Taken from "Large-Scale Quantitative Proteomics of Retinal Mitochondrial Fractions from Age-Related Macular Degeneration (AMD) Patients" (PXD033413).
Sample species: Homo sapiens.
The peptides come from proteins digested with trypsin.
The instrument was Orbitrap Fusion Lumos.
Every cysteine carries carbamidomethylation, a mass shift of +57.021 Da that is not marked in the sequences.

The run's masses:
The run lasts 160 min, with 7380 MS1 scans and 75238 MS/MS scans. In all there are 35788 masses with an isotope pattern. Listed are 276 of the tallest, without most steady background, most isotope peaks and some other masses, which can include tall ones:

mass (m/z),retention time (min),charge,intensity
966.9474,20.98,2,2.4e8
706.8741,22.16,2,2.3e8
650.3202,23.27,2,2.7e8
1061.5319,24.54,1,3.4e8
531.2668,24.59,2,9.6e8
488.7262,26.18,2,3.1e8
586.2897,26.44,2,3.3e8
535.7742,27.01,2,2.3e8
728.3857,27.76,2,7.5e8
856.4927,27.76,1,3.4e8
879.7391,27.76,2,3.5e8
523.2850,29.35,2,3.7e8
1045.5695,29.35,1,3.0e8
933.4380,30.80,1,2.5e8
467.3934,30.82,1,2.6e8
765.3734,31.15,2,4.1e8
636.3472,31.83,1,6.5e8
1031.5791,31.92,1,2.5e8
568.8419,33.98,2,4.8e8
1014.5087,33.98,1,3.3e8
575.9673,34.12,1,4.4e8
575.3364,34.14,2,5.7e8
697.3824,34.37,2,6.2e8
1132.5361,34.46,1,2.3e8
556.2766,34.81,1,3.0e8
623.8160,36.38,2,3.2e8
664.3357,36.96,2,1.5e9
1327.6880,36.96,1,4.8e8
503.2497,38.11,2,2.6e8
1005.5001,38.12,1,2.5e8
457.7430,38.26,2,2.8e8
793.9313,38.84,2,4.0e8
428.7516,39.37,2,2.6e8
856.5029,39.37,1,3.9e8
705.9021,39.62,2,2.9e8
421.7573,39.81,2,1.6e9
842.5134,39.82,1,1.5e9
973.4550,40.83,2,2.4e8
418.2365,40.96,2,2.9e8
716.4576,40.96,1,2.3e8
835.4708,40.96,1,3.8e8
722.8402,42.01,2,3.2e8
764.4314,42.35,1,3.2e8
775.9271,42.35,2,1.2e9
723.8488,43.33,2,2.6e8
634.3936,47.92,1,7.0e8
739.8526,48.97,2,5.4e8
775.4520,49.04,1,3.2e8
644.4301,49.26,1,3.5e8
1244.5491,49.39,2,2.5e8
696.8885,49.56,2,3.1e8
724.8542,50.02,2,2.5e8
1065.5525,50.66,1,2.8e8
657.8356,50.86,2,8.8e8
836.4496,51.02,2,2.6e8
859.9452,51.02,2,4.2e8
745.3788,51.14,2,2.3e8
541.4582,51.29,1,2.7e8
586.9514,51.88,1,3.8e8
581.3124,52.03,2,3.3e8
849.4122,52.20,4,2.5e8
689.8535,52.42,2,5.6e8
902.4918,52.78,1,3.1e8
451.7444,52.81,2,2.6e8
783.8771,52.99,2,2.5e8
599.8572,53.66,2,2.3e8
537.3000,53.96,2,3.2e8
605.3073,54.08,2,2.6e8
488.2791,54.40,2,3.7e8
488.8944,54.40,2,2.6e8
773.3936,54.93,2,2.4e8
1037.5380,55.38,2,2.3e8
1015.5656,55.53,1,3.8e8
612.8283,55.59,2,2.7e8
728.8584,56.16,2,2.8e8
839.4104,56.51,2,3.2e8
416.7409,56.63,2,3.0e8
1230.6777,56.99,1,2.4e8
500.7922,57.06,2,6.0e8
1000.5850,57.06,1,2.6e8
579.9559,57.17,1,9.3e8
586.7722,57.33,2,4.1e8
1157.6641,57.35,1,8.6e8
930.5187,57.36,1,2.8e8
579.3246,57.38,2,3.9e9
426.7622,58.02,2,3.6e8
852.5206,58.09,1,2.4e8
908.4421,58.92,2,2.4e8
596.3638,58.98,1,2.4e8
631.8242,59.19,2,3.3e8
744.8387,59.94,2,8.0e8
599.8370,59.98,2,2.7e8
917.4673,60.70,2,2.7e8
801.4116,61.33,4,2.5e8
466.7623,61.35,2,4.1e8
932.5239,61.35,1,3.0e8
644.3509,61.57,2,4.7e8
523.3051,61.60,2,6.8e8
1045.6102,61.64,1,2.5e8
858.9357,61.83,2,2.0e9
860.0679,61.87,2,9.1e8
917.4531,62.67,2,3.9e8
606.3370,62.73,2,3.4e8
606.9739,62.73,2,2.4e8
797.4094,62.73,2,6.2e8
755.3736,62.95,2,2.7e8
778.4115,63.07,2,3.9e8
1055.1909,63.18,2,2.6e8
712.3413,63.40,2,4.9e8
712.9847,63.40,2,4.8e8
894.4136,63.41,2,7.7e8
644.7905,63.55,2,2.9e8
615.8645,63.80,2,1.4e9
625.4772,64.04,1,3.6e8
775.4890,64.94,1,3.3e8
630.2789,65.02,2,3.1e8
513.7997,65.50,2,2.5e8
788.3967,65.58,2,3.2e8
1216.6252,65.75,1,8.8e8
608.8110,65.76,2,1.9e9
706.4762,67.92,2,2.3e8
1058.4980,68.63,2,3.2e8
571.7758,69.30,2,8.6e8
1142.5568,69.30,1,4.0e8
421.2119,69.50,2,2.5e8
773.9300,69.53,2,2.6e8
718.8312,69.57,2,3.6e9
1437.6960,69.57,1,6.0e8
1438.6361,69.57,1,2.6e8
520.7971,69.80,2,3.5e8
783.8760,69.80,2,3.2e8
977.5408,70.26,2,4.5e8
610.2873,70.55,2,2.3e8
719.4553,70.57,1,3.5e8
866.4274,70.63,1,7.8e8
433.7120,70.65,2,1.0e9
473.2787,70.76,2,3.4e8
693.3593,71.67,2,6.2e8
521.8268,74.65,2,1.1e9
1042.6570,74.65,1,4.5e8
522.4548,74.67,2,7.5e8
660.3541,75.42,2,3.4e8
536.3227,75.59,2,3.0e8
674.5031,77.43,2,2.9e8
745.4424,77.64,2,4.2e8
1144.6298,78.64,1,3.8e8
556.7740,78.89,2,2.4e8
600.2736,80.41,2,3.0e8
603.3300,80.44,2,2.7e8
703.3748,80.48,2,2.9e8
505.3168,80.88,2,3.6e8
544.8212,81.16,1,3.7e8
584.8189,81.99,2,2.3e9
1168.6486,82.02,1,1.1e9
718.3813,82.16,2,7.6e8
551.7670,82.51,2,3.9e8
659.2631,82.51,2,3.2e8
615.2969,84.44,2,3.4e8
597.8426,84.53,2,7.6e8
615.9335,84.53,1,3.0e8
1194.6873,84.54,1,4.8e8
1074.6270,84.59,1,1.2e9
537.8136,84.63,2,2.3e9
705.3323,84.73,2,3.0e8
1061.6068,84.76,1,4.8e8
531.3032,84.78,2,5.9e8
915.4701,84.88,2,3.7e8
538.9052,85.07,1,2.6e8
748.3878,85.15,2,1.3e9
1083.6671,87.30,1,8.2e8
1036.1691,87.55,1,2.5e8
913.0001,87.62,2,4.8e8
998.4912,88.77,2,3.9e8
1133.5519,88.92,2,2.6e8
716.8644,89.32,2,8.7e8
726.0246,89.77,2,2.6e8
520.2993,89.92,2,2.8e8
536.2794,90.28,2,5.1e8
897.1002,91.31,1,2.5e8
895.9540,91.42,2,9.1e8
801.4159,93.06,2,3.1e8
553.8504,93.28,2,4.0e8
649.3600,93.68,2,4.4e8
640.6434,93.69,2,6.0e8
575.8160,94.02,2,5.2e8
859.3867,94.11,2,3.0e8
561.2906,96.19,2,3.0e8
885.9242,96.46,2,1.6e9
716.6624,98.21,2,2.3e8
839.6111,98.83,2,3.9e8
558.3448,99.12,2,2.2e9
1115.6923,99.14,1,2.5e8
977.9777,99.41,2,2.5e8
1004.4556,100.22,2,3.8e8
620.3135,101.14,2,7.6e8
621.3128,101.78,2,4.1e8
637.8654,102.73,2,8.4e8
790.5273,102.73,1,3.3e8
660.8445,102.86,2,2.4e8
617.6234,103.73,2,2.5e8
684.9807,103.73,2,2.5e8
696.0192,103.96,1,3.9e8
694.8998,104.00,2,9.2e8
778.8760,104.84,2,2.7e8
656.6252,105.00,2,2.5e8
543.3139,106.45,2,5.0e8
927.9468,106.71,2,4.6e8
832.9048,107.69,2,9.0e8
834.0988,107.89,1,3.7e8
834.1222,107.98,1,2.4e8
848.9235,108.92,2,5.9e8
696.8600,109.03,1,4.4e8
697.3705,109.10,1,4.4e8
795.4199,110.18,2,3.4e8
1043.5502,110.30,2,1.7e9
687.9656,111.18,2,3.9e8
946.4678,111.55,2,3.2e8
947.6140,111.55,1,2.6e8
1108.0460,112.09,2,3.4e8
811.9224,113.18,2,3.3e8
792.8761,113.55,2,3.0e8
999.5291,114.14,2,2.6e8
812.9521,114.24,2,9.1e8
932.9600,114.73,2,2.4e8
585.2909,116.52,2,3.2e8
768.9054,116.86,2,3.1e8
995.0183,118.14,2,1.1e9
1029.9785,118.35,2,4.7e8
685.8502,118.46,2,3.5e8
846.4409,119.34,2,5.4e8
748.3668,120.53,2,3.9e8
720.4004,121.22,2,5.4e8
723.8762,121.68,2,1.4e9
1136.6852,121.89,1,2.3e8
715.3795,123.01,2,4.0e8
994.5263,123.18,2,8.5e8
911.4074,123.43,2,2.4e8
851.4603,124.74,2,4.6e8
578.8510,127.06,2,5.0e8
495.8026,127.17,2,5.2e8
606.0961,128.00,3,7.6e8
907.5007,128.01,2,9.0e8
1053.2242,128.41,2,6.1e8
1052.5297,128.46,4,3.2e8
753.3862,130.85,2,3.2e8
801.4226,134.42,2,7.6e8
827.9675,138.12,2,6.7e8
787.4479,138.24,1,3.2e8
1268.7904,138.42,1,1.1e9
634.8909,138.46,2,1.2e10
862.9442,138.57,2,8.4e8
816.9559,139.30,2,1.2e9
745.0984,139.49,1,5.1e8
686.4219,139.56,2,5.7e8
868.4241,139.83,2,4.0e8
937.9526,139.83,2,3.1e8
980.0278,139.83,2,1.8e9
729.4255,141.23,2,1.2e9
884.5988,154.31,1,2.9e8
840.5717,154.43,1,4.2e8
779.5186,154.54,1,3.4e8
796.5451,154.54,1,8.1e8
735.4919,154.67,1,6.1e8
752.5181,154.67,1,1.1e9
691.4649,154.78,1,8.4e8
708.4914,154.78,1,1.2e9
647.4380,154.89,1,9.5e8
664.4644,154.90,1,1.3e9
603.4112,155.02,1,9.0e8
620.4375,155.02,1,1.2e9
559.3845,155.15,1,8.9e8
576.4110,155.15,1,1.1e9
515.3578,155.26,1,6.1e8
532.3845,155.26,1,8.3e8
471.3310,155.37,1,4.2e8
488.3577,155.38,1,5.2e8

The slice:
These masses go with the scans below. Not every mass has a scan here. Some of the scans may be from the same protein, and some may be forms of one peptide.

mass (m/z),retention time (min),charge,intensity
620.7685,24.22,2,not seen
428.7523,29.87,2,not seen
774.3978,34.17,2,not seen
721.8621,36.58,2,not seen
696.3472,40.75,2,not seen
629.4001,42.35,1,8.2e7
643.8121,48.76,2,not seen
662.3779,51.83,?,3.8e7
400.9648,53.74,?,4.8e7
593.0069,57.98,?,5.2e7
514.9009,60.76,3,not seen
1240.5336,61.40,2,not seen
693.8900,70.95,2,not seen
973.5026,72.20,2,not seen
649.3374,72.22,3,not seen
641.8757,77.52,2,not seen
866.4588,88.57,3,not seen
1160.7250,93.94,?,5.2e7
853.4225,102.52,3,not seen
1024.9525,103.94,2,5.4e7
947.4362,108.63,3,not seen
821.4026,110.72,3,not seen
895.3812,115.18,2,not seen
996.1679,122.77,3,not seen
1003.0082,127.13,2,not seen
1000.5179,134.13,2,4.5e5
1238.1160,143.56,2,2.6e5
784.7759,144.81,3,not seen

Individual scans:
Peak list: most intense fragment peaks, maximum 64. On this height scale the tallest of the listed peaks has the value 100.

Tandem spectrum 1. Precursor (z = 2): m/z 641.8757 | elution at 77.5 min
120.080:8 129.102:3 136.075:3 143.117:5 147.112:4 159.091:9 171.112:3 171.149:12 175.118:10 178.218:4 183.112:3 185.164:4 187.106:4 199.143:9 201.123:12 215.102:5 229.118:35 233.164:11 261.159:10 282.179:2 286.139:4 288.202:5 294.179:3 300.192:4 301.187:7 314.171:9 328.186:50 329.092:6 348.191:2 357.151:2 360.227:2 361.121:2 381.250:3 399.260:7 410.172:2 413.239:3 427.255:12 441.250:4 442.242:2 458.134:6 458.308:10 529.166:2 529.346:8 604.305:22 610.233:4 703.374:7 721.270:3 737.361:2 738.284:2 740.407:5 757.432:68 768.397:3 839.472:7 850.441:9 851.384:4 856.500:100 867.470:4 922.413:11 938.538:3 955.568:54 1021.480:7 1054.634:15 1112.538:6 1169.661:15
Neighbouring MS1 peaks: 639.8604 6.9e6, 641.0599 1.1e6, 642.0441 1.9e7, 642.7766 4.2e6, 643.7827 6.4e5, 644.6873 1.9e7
Putative IDs:
1. IDVVVNNAGILR | 0.99
Assignments: y8 = 856.500; y7 = 757.432; y9 = 955.568; b3 = 328.186; b2 = 229.118; y10 = 1054.634; y11 = 1169.661; b4 = 427.255; a2 = 201.123; internal VV-CO = 171.149; y4 = 458.308; y1 = 175.118; internal VV = 199.143; internal DVV = 314.171; y5 = 529.346; y8-NH3 = 839.472; a4 = 399.260; y2 = 288.202; y7-NH3 = 740.407; internal DV = 215.102; internal GI-CO = 143.117; a3 = 300.192; internal DV-CO = 187.106; y9-NH3 = 938.538; internal GI = 171.112; internal DVVV = 413.239; internal NNAG = 357.151

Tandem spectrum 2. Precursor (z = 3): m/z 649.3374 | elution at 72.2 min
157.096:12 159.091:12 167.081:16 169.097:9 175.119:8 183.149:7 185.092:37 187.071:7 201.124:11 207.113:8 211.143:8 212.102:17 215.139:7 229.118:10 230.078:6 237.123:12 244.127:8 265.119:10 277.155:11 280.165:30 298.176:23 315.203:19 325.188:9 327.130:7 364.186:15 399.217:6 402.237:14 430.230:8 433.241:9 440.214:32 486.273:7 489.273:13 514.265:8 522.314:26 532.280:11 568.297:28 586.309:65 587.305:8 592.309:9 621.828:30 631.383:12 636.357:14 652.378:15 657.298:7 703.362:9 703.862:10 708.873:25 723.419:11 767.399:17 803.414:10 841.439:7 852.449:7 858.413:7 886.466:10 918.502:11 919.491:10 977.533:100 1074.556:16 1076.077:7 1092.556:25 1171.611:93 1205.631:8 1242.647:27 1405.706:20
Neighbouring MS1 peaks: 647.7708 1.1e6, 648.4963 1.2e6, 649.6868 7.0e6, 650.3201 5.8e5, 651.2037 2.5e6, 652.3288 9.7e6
Putative IDs:
1. SGVPSIYAPSTYAHLSPAK | 0.99
Assignments: y11 = 1171.611; y11 2+ = 586.309; y12 2+ = 621.828; y16 3+ = 568.297; y12 = 1242.647; y3-NH3 = 298.176; y13 = 1405.706; y3 = 315.203; y10 = 1074.556; internal SIY = 364.186; y6 = 652.378; y4 = 402.237; y7 = 723.419; y2-NH3 = 201.124; internal PSIYA = 532.280; y8 = 886.466; y13 2+ isotope = 703.862; y15 2+ = 803.414; y13 2+ = 703.362; b3 = 244.127; internal PSTYAH = 657.298

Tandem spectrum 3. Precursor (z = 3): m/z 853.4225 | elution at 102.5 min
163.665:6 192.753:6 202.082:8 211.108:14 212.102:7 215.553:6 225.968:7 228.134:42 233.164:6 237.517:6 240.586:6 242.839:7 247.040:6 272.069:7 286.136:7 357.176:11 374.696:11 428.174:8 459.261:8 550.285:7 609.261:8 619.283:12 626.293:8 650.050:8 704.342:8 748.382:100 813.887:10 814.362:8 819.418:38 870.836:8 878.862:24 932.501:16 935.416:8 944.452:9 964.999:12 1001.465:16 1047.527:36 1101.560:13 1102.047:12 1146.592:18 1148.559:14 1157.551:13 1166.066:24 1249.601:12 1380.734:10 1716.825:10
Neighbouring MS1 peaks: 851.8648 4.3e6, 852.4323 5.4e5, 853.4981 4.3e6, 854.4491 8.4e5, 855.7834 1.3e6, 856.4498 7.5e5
Putative IDs: no peptide assigned

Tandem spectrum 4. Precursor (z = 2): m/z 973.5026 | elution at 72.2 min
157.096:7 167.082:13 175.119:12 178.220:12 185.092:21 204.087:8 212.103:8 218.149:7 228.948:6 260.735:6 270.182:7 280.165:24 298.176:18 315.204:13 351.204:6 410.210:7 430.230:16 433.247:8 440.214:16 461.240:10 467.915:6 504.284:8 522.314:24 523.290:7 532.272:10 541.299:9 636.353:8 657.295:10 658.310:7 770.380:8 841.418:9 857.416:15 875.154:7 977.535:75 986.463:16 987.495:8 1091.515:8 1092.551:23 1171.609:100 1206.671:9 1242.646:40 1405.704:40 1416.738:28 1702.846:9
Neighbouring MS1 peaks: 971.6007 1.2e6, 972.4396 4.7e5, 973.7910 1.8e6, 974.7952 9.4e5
The same neutral mass as scan 2, at another charge and at about the same time. The peaks in common include scan 2's y3, y11, y12 and y13.
Putative IDs:
1. SGVPSIYAPSTYAHLSPAK | 0.90
Assignments: y11 = 1171.609; y13 = 1405.704; y12 = 1242.646; y3-NH3 = 298.176; y3 = 315.204; internal PSIY = 461.240; internal PSTYAH = 657.295; b6 = 541.299; y2 = 218.149; b5-H2O = 410.210; b6-H2O = 523.290

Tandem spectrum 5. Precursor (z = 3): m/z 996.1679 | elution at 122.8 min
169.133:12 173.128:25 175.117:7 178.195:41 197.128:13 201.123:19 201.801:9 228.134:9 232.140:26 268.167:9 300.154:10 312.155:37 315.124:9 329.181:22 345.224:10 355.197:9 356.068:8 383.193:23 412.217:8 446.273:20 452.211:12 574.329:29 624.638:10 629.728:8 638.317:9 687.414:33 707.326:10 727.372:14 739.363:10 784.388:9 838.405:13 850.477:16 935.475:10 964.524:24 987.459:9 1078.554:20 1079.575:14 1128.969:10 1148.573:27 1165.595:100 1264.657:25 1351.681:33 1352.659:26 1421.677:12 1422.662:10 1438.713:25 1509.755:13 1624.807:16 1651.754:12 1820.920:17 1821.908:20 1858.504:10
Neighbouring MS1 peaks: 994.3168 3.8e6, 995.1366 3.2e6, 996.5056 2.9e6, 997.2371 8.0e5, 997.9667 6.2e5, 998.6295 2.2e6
Putative IDs:
1. TVQPVAMGPDGLPVDASSVSNNYIQTLGR | 0.99
Assignments: y10 = 1165.595; b3-NH3 = 312.155; y12 = 1351.681; y6 = 687.414; y5 = 574.329; b12-H2O = 1148.573; y2 = 232.140; y13 = 1438.713; y11 = 1264.657; a2 = 173.128; y8 = 964.524; internal PDGL = 383.193; b3 = 329.181; b19 = 1821.908; y9 = 1078.554; y4 = 446.273; b2 = 201.123; y17 = 1820.920; y7 = 850.477; y15 = 1624.807; b7 = 727.372; y14 = 1509.755; internal PV = 197.128; y13-NH3 = 1421.677; internal PV-CO = 169.133; y3 = 345.224; internal PVA = 268.167; b8 = 784.388; internal VQ = 228.134; y1 = 175.117

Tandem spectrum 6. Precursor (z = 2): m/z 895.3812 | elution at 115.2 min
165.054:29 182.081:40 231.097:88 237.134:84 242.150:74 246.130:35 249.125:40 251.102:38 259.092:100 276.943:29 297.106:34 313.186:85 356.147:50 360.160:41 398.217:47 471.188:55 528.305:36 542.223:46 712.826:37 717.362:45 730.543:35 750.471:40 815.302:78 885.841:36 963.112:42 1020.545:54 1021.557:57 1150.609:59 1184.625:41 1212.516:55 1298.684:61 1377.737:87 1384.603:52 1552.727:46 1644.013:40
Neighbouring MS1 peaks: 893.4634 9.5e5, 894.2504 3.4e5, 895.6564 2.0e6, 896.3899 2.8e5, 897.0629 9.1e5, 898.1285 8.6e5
Putative IDs:
1. EEFTAFLHPEEYDY | 0.90
Assignments: b2 = 259.092; a2 = 231.097; y6 = 815.302; y9 = 1212.516; y11 = 1384.603; internal FLH = 398.217; y1 = 182.081; y2 = 297.106

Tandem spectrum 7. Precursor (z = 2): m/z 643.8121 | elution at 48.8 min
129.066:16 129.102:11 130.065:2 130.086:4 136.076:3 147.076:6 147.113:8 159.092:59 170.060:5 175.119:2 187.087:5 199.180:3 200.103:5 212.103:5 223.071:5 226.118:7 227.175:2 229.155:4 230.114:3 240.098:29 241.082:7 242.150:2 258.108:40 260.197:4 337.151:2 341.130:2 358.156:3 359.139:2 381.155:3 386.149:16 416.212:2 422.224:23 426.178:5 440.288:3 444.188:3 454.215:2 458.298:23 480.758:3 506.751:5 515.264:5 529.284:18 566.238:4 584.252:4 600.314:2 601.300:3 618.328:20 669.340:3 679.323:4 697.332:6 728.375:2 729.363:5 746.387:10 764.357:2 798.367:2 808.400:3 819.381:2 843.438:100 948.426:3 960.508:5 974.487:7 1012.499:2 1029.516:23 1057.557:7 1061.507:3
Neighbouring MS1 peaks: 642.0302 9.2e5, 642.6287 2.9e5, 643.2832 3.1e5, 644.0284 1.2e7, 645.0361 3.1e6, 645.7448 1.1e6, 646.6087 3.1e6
Putative IDs:
1. EQWPQCPTIK | 0.99
Assignments: y7 = 843.438; immonium W = 159.092; b2 = 258.108; b2-H2O = 240.098; y4 = 458.298; y8 = 1029.516; y7 2+ = 422.224; y5 = 618.328; internal PQC = 386.149; y1-H2O = 129.102; y6 = 746.387; y1 = 147.113; internal PQ = 226.118; b2-NH3 = 241.082; internal PQCPTI = 697.332; y8 2+ = 515.264; y6-NH3 = 729.363; b3-H2O = 426.178; y8-NH3 2+ = 506.751; y1-NH3 = 130.086; internal PQCPT = 584.252; y2 = 260.197; b3 = 444.188; y5-NH3 = 601.300; a2 = 230.114; y4-H2O = 440.288; y6-H2O = 728.375; y5-H2O = 600.314; internal CPT-H2O = 341.130; internal CPT = 359.139; y8-NH3 = 1012.499

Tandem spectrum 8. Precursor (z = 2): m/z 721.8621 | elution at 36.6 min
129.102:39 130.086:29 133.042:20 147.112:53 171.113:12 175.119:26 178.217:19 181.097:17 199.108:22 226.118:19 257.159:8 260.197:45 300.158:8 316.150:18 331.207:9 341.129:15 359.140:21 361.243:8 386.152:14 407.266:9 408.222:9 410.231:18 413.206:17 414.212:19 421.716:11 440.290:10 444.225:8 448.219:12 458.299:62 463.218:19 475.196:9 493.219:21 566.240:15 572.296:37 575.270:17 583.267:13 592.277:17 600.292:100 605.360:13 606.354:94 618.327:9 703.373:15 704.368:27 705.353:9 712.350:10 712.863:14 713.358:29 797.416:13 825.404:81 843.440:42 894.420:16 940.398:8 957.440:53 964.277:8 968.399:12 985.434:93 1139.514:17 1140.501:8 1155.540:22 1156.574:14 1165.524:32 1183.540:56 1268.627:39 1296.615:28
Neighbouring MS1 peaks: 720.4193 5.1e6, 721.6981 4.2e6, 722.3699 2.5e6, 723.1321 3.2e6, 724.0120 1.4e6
Against scan 7, this peptide measures about 156.10 Da heavier. Shared peaks include that scan's y1, y2, y4, y5 and y7. Shifted by that mass: scan 7's b2 to 414.212 (b3 here), b3 to 600.292 (b4 here).
Putative IDs:
1. REQWPQCPTIK | 0.99
Assignments: b4 = 600.292; b7 = 985.434; b6 = 825.404; y4 = 458.299; b9 = 1183.540; y1 = 147.112; a7 = 957.440; y2 = 260.197; y7 = 843.440; y1-H2O = 129.102; y10-H2O = 1268.627; a4 = 572.296; b9-H2O = 1165.524; prec-NH3 2+ = 713.358; y1-NH3 = 130.086; b10 = 1296.615; a9 = 1155.540; internal PT = 199.108; internal CPT = 359.140; b7 2+ = 493.219; immonium C(cam) = 133.042; b3 = 414.212; internal PQ = 226.118; internal PT-H2O = 181.097; b9 2+ = 592.277; b6 2+ = 413.206; internal CPT-H2O = 341.129; internal PQC = 386.152; prec-H2O 2+ = 712.863; b4-NH3 = 583.267; b7-NH3 = 968.399; internal PT-CO = 171.113; y4-H2O = 440.290; y5 = 618.327; y3 = 361.243

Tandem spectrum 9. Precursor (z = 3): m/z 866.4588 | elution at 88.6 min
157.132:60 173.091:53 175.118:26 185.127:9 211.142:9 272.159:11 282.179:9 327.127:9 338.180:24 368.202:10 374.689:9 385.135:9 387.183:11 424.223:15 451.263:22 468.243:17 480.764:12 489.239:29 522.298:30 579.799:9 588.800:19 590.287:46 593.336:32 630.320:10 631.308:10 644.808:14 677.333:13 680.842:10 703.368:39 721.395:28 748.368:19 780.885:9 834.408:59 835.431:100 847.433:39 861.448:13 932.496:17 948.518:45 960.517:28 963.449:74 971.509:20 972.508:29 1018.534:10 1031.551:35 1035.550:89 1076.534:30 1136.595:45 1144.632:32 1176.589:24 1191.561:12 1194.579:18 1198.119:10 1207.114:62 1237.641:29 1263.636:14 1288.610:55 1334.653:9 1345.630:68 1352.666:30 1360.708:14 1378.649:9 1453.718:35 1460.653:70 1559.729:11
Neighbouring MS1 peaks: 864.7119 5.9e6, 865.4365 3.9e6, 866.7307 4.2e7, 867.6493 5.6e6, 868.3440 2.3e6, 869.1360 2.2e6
Putative IDs:
1. AIPNRPPDAVLTDTTSLNQAALYR | 0.99
Assignments: y7 = 835.431; y9 = 1035.550; y22 2+ = 1207.114; a2 = 157.132; y8 = 948.518; y10 = 1136.595; y13 = 1453.718; b10 = 1031.551; y5 = 593.336; b11 = 1144.632; y12 = 1352.666; y4 = 522.298; y11 = 1237.641; y6 = 721.395; y1 = 175.118; y2 = 338.180; y3 = 451.263; b9 = 932.496; b13 = 1360.708; internal PNRPPD = 677.333; b8 = 861.448; y9-NH3 = 1018.534; y22-H2O 2+ = 1198.119; internal PNR = 368.202; y12-H2O = 1334.653; internal IP = 211.142; b2 = 185.127; b3 = 282.179

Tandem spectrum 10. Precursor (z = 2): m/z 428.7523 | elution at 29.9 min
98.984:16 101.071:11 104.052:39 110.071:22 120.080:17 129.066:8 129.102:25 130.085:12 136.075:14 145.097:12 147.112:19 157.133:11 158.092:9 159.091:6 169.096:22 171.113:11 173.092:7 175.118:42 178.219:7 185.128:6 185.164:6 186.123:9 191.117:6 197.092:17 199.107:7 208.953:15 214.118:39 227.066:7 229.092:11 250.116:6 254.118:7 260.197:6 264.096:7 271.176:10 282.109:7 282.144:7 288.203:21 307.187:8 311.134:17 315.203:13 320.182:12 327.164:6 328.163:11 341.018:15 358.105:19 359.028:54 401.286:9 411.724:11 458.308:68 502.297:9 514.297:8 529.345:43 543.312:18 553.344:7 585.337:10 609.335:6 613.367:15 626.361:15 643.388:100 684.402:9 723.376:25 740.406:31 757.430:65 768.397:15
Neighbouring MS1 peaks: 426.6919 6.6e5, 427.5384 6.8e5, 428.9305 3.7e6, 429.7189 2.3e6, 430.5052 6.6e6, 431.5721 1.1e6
Against scan 1, this peptide measures about 426.25 Da lighter. Shared peaks include scan 1's y1, y2, y4, y5 and y7.
Putative IDs:
1. VNNAGILR | 0.99
Assignments: y6 = 643.388; y4 = 458.308; y7 = 757.430; y5 = 529.345; y1 = 175.118; b2 = 214.118; y7-NH3 = 740.406; y2 = 288.203; b3-NH3 = 311.134; b2-NH3 = 197.092; y6-NH3 = 626.361; b3 = 328.163; internal AG-CO = 101.071; internal NN = 229.092; internal GI = 171.113; y2-NH3 = 271.176; a2 = 186.123; y1-NH3 = 158.092; y3 = 401.286; internal AG = 129.066

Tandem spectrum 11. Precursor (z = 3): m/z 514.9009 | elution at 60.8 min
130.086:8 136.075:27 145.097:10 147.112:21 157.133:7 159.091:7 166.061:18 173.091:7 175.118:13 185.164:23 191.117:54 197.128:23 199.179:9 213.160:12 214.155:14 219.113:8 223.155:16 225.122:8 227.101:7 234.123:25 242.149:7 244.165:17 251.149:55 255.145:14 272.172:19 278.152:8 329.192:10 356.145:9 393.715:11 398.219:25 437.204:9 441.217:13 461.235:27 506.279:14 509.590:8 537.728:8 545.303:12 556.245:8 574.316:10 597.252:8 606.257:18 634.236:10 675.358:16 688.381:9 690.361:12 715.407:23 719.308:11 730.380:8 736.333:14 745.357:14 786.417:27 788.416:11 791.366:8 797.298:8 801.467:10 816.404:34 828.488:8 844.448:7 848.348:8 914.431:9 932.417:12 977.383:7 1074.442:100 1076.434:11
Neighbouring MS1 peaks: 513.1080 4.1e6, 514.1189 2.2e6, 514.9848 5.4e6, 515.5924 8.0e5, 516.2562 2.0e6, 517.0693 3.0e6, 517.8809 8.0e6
Putative IDs:
1. AFLHPEEYDYMK | 0.99
Assignments: y8 = 1074.442; a2 = 191.117; immonium Y = 136.075; internal FLH = 398.219; y1 = 147.112; y9 2+ = 606.257; y11 2+ = 736.333; y3 = 441.217; y5 = 719.308; internal PEEYD = 634.236; internal PEE = 356.145; b2 = 219.113; y1-NH3 = 130.086; y9-H2O 2+ = 597.252; y4 = 556.245; y6 = 848.348; y8 2+ = 537.728; internal PEEYDY = 797.298; y2 = 278.152; y7 = 977.383

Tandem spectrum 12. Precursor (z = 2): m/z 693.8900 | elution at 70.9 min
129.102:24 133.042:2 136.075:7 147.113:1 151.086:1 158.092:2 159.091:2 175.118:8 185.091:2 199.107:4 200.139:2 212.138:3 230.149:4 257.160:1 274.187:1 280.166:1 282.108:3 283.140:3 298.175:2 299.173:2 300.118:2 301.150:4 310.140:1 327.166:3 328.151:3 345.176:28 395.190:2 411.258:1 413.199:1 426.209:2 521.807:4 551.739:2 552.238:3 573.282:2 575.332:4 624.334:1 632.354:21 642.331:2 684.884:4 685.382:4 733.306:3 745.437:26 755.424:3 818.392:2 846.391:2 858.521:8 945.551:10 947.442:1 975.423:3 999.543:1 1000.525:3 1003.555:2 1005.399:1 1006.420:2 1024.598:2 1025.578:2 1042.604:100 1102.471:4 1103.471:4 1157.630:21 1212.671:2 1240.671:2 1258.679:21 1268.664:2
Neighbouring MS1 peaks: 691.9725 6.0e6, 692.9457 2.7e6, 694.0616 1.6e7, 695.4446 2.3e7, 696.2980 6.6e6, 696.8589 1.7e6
Putative IDs:
1. KTDPSILGGMIVR | 0.99
Assignments: y10 = 1042.604; b3 = 345.176; y7 = 745.437; y6 = 632.354; y11 = 1157.630; y12 = 1258.679; y9 = 945.551; y1 = 175.118; y8 = 858.521; b2 = 230.149; y10 2+ = 521.807; prec-NH3 2+ = 685.382; y5 = 575.332; prec-H2O 2+ = 684.884; b3-NH3 = 328.151; b7 = 755.424; b3-H2O = 327.166; b2-H2O = 212.138; internal DPS-H2O = 282.108; internal PS = 185.091; y12-H2O = 1240.671; internal PSI = 298.175; y10-NH3 = 1025.578; b12 = 1212.671; y10-H2O = 1024.598; y1-NH3 = 158.092; internal DPS = 300.118; internal PSIL = 411.258; b6-H2O = 624.334; internal PSI-H2O = 280.166; y2-NH3 = 257.160; y2 = 274.187

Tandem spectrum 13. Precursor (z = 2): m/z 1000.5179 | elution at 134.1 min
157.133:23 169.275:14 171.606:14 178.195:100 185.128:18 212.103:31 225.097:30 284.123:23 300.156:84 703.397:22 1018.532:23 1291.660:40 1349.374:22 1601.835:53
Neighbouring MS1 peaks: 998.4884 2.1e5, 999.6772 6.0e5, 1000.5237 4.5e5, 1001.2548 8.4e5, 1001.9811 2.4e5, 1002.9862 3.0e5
Putative IDs:
1. AIDVPNVSWSDIGGLESIK | 0.90
Assignments: b3 = 300.156; y15 = 1601.835; y12 = 1291.660; internal PN = 212.103; y10 = 1018.532; a2 = 157.133; y7 = 703.397; b2 = 185.128

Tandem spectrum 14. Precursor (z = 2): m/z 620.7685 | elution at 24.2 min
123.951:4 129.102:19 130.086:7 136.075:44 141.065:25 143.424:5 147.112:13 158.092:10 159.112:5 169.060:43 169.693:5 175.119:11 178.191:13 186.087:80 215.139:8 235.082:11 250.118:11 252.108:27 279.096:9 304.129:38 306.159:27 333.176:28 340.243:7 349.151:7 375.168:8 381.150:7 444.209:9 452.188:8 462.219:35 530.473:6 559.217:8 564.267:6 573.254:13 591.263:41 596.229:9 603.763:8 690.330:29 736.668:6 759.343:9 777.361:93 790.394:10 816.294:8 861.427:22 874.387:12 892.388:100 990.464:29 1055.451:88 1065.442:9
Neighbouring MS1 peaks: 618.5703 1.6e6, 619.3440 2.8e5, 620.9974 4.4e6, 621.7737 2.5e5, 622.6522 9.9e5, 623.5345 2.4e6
Putative IDs:
1. ANYDSVEEGEK | 0.99
Assignments: y8 = 892.388; y7 = 777.361; y9 = 1055.451; b2 = 186.087; immonium Y = 136.075; b2-NH3 = 169.060; y5 = 591.263; y4 = 462.219; y6 = 690.330; y3 = 333.176; y1-H2O = 129.102; y5-H2O = 573.254; y1 = 147.112; a2 = 158.092; internal YD = 279.096; y4-H2O = 444.209; b3 = 349.151; y1-NH3 = 130.086

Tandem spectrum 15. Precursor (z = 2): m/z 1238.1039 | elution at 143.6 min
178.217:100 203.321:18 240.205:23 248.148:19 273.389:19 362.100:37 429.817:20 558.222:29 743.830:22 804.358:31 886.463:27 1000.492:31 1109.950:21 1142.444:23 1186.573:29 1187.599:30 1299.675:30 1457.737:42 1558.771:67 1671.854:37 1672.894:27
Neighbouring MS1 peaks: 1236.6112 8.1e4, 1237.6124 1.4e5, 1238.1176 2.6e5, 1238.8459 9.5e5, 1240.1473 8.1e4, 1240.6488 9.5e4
Putative IDs:
1. DMDLTEVITGTLWNLSSHDSIK | 0.90
Assignments: y14 = 1558.771; y13 = 1457.737; y15 = 1671.854; b3 = 362.100; b7 = 804.358; y9 = 1000.492; y11 = 1299.675; y10 = 1186.573; b5-H2O = 558.222; y8 = 886.463

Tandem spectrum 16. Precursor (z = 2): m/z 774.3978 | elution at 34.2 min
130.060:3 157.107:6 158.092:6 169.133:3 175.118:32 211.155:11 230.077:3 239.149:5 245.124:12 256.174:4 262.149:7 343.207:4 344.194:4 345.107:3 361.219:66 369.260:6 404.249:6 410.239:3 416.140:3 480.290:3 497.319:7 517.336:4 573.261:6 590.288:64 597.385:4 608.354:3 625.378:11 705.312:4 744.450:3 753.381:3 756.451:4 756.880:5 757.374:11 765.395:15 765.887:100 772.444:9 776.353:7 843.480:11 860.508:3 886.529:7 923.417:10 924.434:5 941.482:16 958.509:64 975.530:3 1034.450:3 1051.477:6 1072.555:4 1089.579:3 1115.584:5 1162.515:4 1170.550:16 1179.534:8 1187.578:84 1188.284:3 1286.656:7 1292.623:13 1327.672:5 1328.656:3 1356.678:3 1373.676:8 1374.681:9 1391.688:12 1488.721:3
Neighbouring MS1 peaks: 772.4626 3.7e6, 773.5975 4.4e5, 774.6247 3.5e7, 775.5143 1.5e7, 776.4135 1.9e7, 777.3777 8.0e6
Putative IDs:
1. RVLQQFADNDVSR | 0.99
Assignments: prec-NH3 2+ = 765.887; b10 = 1187.578; y3 = 361.219; b8 = 958.509; y5 = 590.288; y1 = 175.118; b10-NH3 = 1170.550; b8-NH3 = 941.482; prec-H2O 2+ = 765.395; y11 = 1292.623; y12 = 1391.688; y2-NH3 = 245.124; b5 = 625.378; b7 = 843.480; y8 = 923.417; b6 = 772.444; b12 isotope = 1374.681; b12 = 1373.676; y10 = 1179.534; b4 = 497.319; y2 = 262.149; b11 = 1286.656; y7 = 776.353; y1-H2O = 157.107; y1-NH3 = 158.092; b3 = 369.260; y5-NH3 = 573.261; y9 = 1051.477; b2-NH3 = 239.149; b9 = 1072.555; y3-H2O = 343.207; y6 = 705.312; b2 = 256.174; y3-NH3 = 344.194; a5 = 597.385; y10-NH3 = 1162.515; b4-NH3 = 480.290; b5-NH3 = 608.354; internal ADND = 416.140; y9-NH3 = 1034.450; a6 = 744.450; internal DN = 230.077

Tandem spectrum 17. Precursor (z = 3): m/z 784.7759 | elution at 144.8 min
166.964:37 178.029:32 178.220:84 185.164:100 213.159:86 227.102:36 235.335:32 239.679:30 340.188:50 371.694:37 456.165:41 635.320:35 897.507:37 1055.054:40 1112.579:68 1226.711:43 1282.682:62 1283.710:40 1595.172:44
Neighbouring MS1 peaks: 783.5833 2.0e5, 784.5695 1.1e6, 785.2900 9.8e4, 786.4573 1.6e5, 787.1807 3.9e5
Putative IDs: no peptide assigned

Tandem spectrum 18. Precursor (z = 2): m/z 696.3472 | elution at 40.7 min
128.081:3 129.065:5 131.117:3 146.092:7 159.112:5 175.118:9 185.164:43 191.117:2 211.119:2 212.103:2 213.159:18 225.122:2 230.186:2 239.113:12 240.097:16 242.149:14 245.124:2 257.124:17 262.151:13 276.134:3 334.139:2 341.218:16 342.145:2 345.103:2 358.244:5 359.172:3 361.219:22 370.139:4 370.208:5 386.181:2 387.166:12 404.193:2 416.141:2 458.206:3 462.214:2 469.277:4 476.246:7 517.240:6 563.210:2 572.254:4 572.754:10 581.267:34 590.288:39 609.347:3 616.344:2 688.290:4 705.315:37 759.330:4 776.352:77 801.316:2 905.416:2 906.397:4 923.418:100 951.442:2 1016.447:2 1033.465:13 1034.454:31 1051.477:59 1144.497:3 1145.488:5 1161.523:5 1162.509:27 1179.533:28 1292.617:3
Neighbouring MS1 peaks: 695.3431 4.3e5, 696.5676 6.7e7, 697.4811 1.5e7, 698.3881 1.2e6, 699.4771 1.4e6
Compared with scan 16, the neutral mass is about 156.10 Da lighter. The peaks in common include that scan's y3, y5, y6, y7, y8, y9, y10 and y11. Shifted by that mass: that scan's b3 to 213.159 (b2 here), b4 to 341.218 (b3 here), b5 to 469.277 (b4 here), b6 to 616.344 (b5 here).
Putative IDs:
1. VLQQFADNDVSR | 0.99
Assignments: y8 = 923.418; y7 = 776.352; y9 = 1051.477; a2 = 185.164; y5 = 590.288; y6 = 705.315; y10-H2O 2+ = 581.267; y9-NH3 = 1034.454; y10 = 1179.533; y10-NH3 = 1162.509; y3 = 361.219; b2 = 213.159; internal QQ = 257.124; b3 = 341.218; internal LQ = 242.149; y2 = 262.151; y9-H2O = 1033.465; y1 = 175.118; y4 = 476.246; y9-H2O 2+ = 517.240; internal LQQ = 370.208; y10-H2O = 1161.523; y8-NH3 = 906.397; b4 = 469.277; y6-NH3 = 688.290; y7-NH3 = 759.330; y11 = 1292.617; internal QF = 276.134; y8 2+ = 462.214; internal QQF = 404.193; b5 = 616.344; internal FAD = 334.139; internal ADND = 416.141; y2-NH3 = 245.124; internal DND = 345.103; y8-H2O = 905.416

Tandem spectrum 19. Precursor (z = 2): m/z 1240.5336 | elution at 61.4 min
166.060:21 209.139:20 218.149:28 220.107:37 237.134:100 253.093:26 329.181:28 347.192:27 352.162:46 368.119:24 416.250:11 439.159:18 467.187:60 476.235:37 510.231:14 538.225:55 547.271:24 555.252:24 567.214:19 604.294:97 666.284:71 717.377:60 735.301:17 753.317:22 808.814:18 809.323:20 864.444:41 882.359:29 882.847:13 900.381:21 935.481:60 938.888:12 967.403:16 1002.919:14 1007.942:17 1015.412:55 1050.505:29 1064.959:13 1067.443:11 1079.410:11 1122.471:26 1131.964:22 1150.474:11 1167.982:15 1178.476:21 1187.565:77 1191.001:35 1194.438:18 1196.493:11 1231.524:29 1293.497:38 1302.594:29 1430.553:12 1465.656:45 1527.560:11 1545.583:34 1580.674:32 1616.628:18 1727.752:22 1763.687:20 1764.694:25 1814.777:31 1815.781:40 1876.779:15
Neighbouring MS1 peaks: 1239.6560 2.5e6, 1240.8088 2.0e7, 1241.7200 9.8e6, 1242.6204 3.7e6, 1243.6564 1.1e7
Putative IDs:
1. VHN[+0.9840]DAQSFDYDHDAFLGAEEAK | 0.99
Assignments: b2 = 237.134; y6 = 604.294; y11 = 1187.565; b6 = 666.284; b4 = 467.187; y9 = 935.481; y7 = 717.377; b9 = 1015.412; b5 = 538.225; b3 = 352.162; y13 = 1465.656; y8 = 864.444; y16 isotope = 1815.781; b11 = 1293.497; y4 = 476.235; y21 2+ = 1191.001; b13 = 1545.583; y14 = 1580.674; y16 = 1814.777; prec-H2O 2+ = 1231.524; y10 = 1050.505; y12 = 1302.594; y3-H2O = 329.181; y2 = 218.149; y3 = 347.192; y20 2+ = 1122.471; internal HN[+0.9840] = 253.093; b15 isotope = 1764.694; y5 = 547.271; internal HN[+0.9840]D = 368.119; b7 = 753.317; y15 = 1727.752; b20 2+ = 1131.964; b8 = 900.381; b10 = 1178.476; a2 = 209.139; b15 = 1763.687; b14 2+ isotope = 809.323; b14 = 1616.628; b14 2+ = 808.814; internal HN[+0.9840]DA = 439.159; b7-H2O = 735.301; b17 2+ = 967.403; b16 = 1876.779; a5 = 510.231; b18 2+ = 1002.919; y19 2+ = 1064.959; b12 = 1430.553; b16 2+ = 938.888; b13-H2O = 1527.560; b19 2+ = 1067.443; a10 = 1150.474

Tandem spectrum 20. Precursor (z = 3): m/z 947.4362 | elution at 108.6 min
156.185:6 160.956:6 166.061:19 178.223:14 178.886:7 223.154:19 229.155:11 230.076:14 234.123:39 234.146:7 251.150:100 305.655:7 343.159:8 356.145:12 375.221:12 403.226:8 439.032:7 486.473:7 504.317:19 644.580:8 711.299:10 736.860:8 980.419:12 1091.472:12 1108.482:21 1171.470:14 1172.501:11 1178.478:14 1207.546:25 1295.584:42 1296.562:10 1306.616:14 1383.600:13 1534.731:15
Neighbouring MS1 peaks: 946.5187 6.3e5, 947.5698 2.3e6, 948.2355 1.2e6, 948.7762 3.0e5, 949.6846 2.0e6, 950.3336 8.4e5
Putative IDs:
1. LHPEEYDYMKDIVVQETMEDIDK | 0.90
Assignments: b2 = 251.150; y21 2+ = 1295.584; y10 = 1207.546; y9 = 1108.482; a2 = 223.154; y13 = 1534.731; y11 = 1306.616; b9 = 1178.478; y3 = 375.221; internal PEE = 356.145; y8 = 980.419; b11 2+ = 711.299

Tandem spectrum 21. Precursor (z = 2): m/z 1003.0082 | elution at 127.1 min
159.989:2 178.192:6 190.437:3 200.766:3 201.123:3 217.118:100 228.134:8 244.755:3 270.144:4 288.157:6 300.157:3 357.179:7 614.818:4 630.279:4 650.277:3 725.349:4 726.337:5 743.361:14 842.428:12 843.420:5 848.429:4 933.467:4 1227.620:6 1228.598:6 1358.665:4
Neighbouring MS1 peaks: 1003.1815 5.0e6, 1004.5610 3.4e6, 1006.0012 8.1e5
Putative IDs:
1. VQETGDIVISNAYVDLAPT | 0.90
Assignments: y2 = 217.118; b7 = 743.361; b8 = 842.428; b2 = 228.134; b3 = 357.179; b12 = 1227.620; y3 = 288.157; b7-NH3 = 726.337; y3-H2O = 270.144; b7-H2O = 725.349; b6 = 630.279; internal DLA = 300.157; internal IS = 201.123

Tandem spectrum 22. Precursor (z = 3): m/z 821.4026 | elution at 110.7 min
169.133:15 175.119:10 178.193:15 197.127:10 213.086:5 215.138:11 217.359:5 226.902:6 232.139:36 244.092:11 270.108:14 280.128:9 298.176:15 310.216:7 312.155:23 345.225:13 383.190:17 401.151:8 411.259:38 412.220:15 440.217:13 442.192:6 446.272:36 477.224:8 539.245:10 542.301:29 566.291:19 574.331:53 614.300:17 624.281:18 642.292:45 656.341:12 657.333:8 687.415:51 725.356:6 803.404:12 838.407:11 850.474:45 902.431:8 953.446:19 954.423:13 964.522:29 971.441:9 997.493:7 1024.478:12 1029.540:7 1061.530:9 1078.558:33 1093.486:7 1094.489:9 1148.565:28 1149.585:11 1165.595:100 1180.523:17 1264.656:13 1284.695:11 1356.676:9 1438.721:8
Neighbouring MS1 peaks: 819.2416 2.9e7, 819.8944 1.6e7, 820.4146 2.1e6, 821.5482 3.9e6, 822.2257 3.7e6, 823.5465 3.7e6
Against scan 5, this peptide measures about 524.30 Da lighter. Recurring here: that scan's y5, y6, y7, y8, y9, y10, y11 and y13.
Putative IDs:
1. AMGPDGLPVDASSVSNNYIQTLGR | 0.99
Assignments: y10 = 1165.595; y5 = 574.331; y6 = 687.415; b7 = 642.292; y7 = 850.474; y2 = 232.139; y4 = 446.272; y9 = 1078.558; y8 = 964.522; y10-NH3 = 1148.565; internal PVD = 312.155; b10 = 953.446; b7-H2O = 624.281; b13-H2O = 1180.523; internal PDGL = 383.190; a7 = 614.300; internal PV-CO = 169.133; internal GPD = 270.108; y11 = 1264.656; y3 = 345.225; b11 = 1024.478; b9 = 838.407; internal TL = 215.138; internal PV = 197.127; y1 = 175.119; y9-NH3 = 1061.530; b12-H2O isotope = 1094.489; internal MGPD = 401.151; y13 = 1438.721; b12-H2O = 1093.486; internal PD = 213.086

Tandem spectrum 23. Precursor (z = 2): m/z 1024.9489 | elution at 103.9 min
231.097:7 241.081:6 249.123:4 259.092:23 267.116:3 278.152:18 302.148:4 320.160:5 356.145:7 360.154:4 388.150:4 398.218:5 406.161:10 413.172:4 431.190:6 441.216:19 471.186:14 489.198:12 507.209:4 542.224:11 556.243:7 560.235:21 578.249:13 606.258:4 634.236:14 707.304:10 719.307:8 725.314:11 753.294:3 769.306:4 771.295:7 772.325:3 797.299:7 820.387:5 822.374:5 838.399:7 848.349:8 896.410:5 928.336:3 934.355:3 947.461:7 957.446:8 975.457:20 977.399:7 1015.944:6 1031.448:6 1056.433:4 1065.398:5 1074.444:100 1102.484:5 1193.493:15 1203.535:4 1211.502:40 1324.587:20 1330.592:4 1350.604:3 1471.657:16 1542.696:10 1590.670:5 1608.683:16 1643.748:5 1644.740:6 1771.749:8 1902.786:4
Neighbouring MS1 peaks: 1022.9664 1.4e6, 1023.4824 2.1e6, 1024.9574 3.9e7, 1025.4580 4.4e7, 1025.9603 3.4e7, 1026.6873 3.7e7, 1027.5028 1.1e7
Against scan 6, this peptide measures about 259.14 Da heavier. Recurring here: that scan's b2. Shifted by that mass: scan 6's y1 to 441.216 (y3 here), y2 to 556.243 (y4 here), y6 to 1074.444 (y8 here), y9 to 1471.657 (y11 here), y11 to 1643.748 (y13 here).
Putative IDs:
1. EEFTAFLHPEEYDYMK | 0.99
Assignments: y8 = 1074.444; y9 = 1211.502; b2 = 259.092; b5-H2O = 560.235; b8 = 975.457; y10 = 1324.587; y3 = 441.216; y2 = 278.152; y11 = 1471.657; b13 = 1608.683; y9-H2O = 1193.493; internal PEEYD = 634.236; b5 = 578.249; b4-H2O = 489.198; b6 = 725.314; y12 = 1542.696; b6-H2O = 707.304; b3 = 406.161; y6 = 848.349; b14 = 1771.749; y5 = 719.307; b8-H2O = 957.446; a8 = 947.461; y7 = 977.399; y4 = 556.243; a2 = 231.097; b7 = 838.399; internal PEEYDY = 797.299; internal PEE = 356.145; b2-H2O = 241.081; y13 isotope = 1644.740; prec-H2O 2+ = 1015.944; internal FLH = 398.218; y13 = 1643.748; internal FTA = 320.160; b7-H2O = 820.387; b13-H2O = 1590.670; y13 2+ = 822.374; y9 2+ = 606.258; b4 = 507.209; b3-H2O = 388.150; y8-H2O = 1056.433; b15 = 1902.786; internal FT = 249.123; b11 = 1330.592; internal FTA-H2O = 302.148

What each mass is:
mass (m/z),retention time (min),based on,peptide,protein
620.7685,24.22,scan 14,ANYDSVEEGEK,HSD17B4
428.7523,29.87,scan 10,VNNAGILR,HSD17B4
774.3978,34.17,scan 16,RVLQQFADNDVSR,HSD17B4
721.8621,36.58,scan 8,REQWPQCPTIK,CTSB
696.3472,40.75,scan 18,VLQQFADNDVSR,HSD17B4
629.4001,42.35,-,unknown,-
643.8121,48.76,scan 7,EQWPQCPTIK,CTSB
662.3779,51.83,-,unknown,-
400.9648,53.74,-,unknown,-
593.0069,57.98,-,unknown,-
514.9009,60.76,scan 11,AFLHPEEYDYMK,CALU
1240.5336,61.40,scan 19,VHN[+0.9840]DAQSFDYDHDAFLGAEEAK,CALU
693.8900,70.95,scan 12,KTDPSILGGMIVR,ATP5PO
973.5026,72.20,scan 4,SGVPSIYAPSTYAHLSPAK,LSR
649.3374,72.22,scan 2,SGVPSIYAPSTYAHLSPAK,LSR
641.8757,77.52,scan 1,IDVVVNNAGILR,HSD17B4
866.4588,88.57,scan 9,AIPNRPPDAVLTDTTSLNQAALYR,HSD17B4
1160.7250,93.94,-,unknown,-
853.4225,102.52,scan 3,unknown,-
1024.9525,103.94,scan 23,EEFTAFLHPEEYDYMK,CALU
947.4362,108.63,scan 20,LHPEEYDYMKDIVVQETMEDIDK,CALU
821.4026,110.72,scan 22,AMGPDGLPVDASSVSNNYIQTLGR,CTNND1
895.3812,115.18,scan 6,EEFTAFLHPEEYDY,CALU
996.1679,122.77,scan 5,TVQPVAMGPDGLPVDASSVSNNYIQTLGR,CTNND1
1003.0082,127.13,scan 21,VQETGDIVISNAYVDLAPT,HSD17B4
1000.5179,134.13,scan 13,AIDVPNVSWSDIGGLESIK,AFG2A
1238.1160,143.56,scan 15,DMDLTEVITGTLWNLSSHDSIK,CTNND1
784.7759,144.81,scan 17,unknown,-

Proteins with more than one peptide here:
- Scans 1, 9, 10, 14, 16, 18 and 21: 7 peptides of Peroxisomal multifunctional enzyme type 2 (HSD17B4, P51659). These scans cover residues 71-81, 93-104, 483-506, 543-555 and 590-608 of its 736 residues.
- Scans 5, 15 and 22: 3 peptides of Catenin delta-1 (CTNND1, O60716). These scans cover residues 152-180 and 465-486 of its 968 residues.
- Scans 6, 11, 19, 20 and 23: 5 peptides of Calumenin (CALU, O43852). These scans cover residues 38-59 and 174-202 of its 315 residues.
- Scans 7 and 8: 2 peptides of Cathepsin B (CTSB, P07858). These scans cover residues 87-97 of its 339 residues.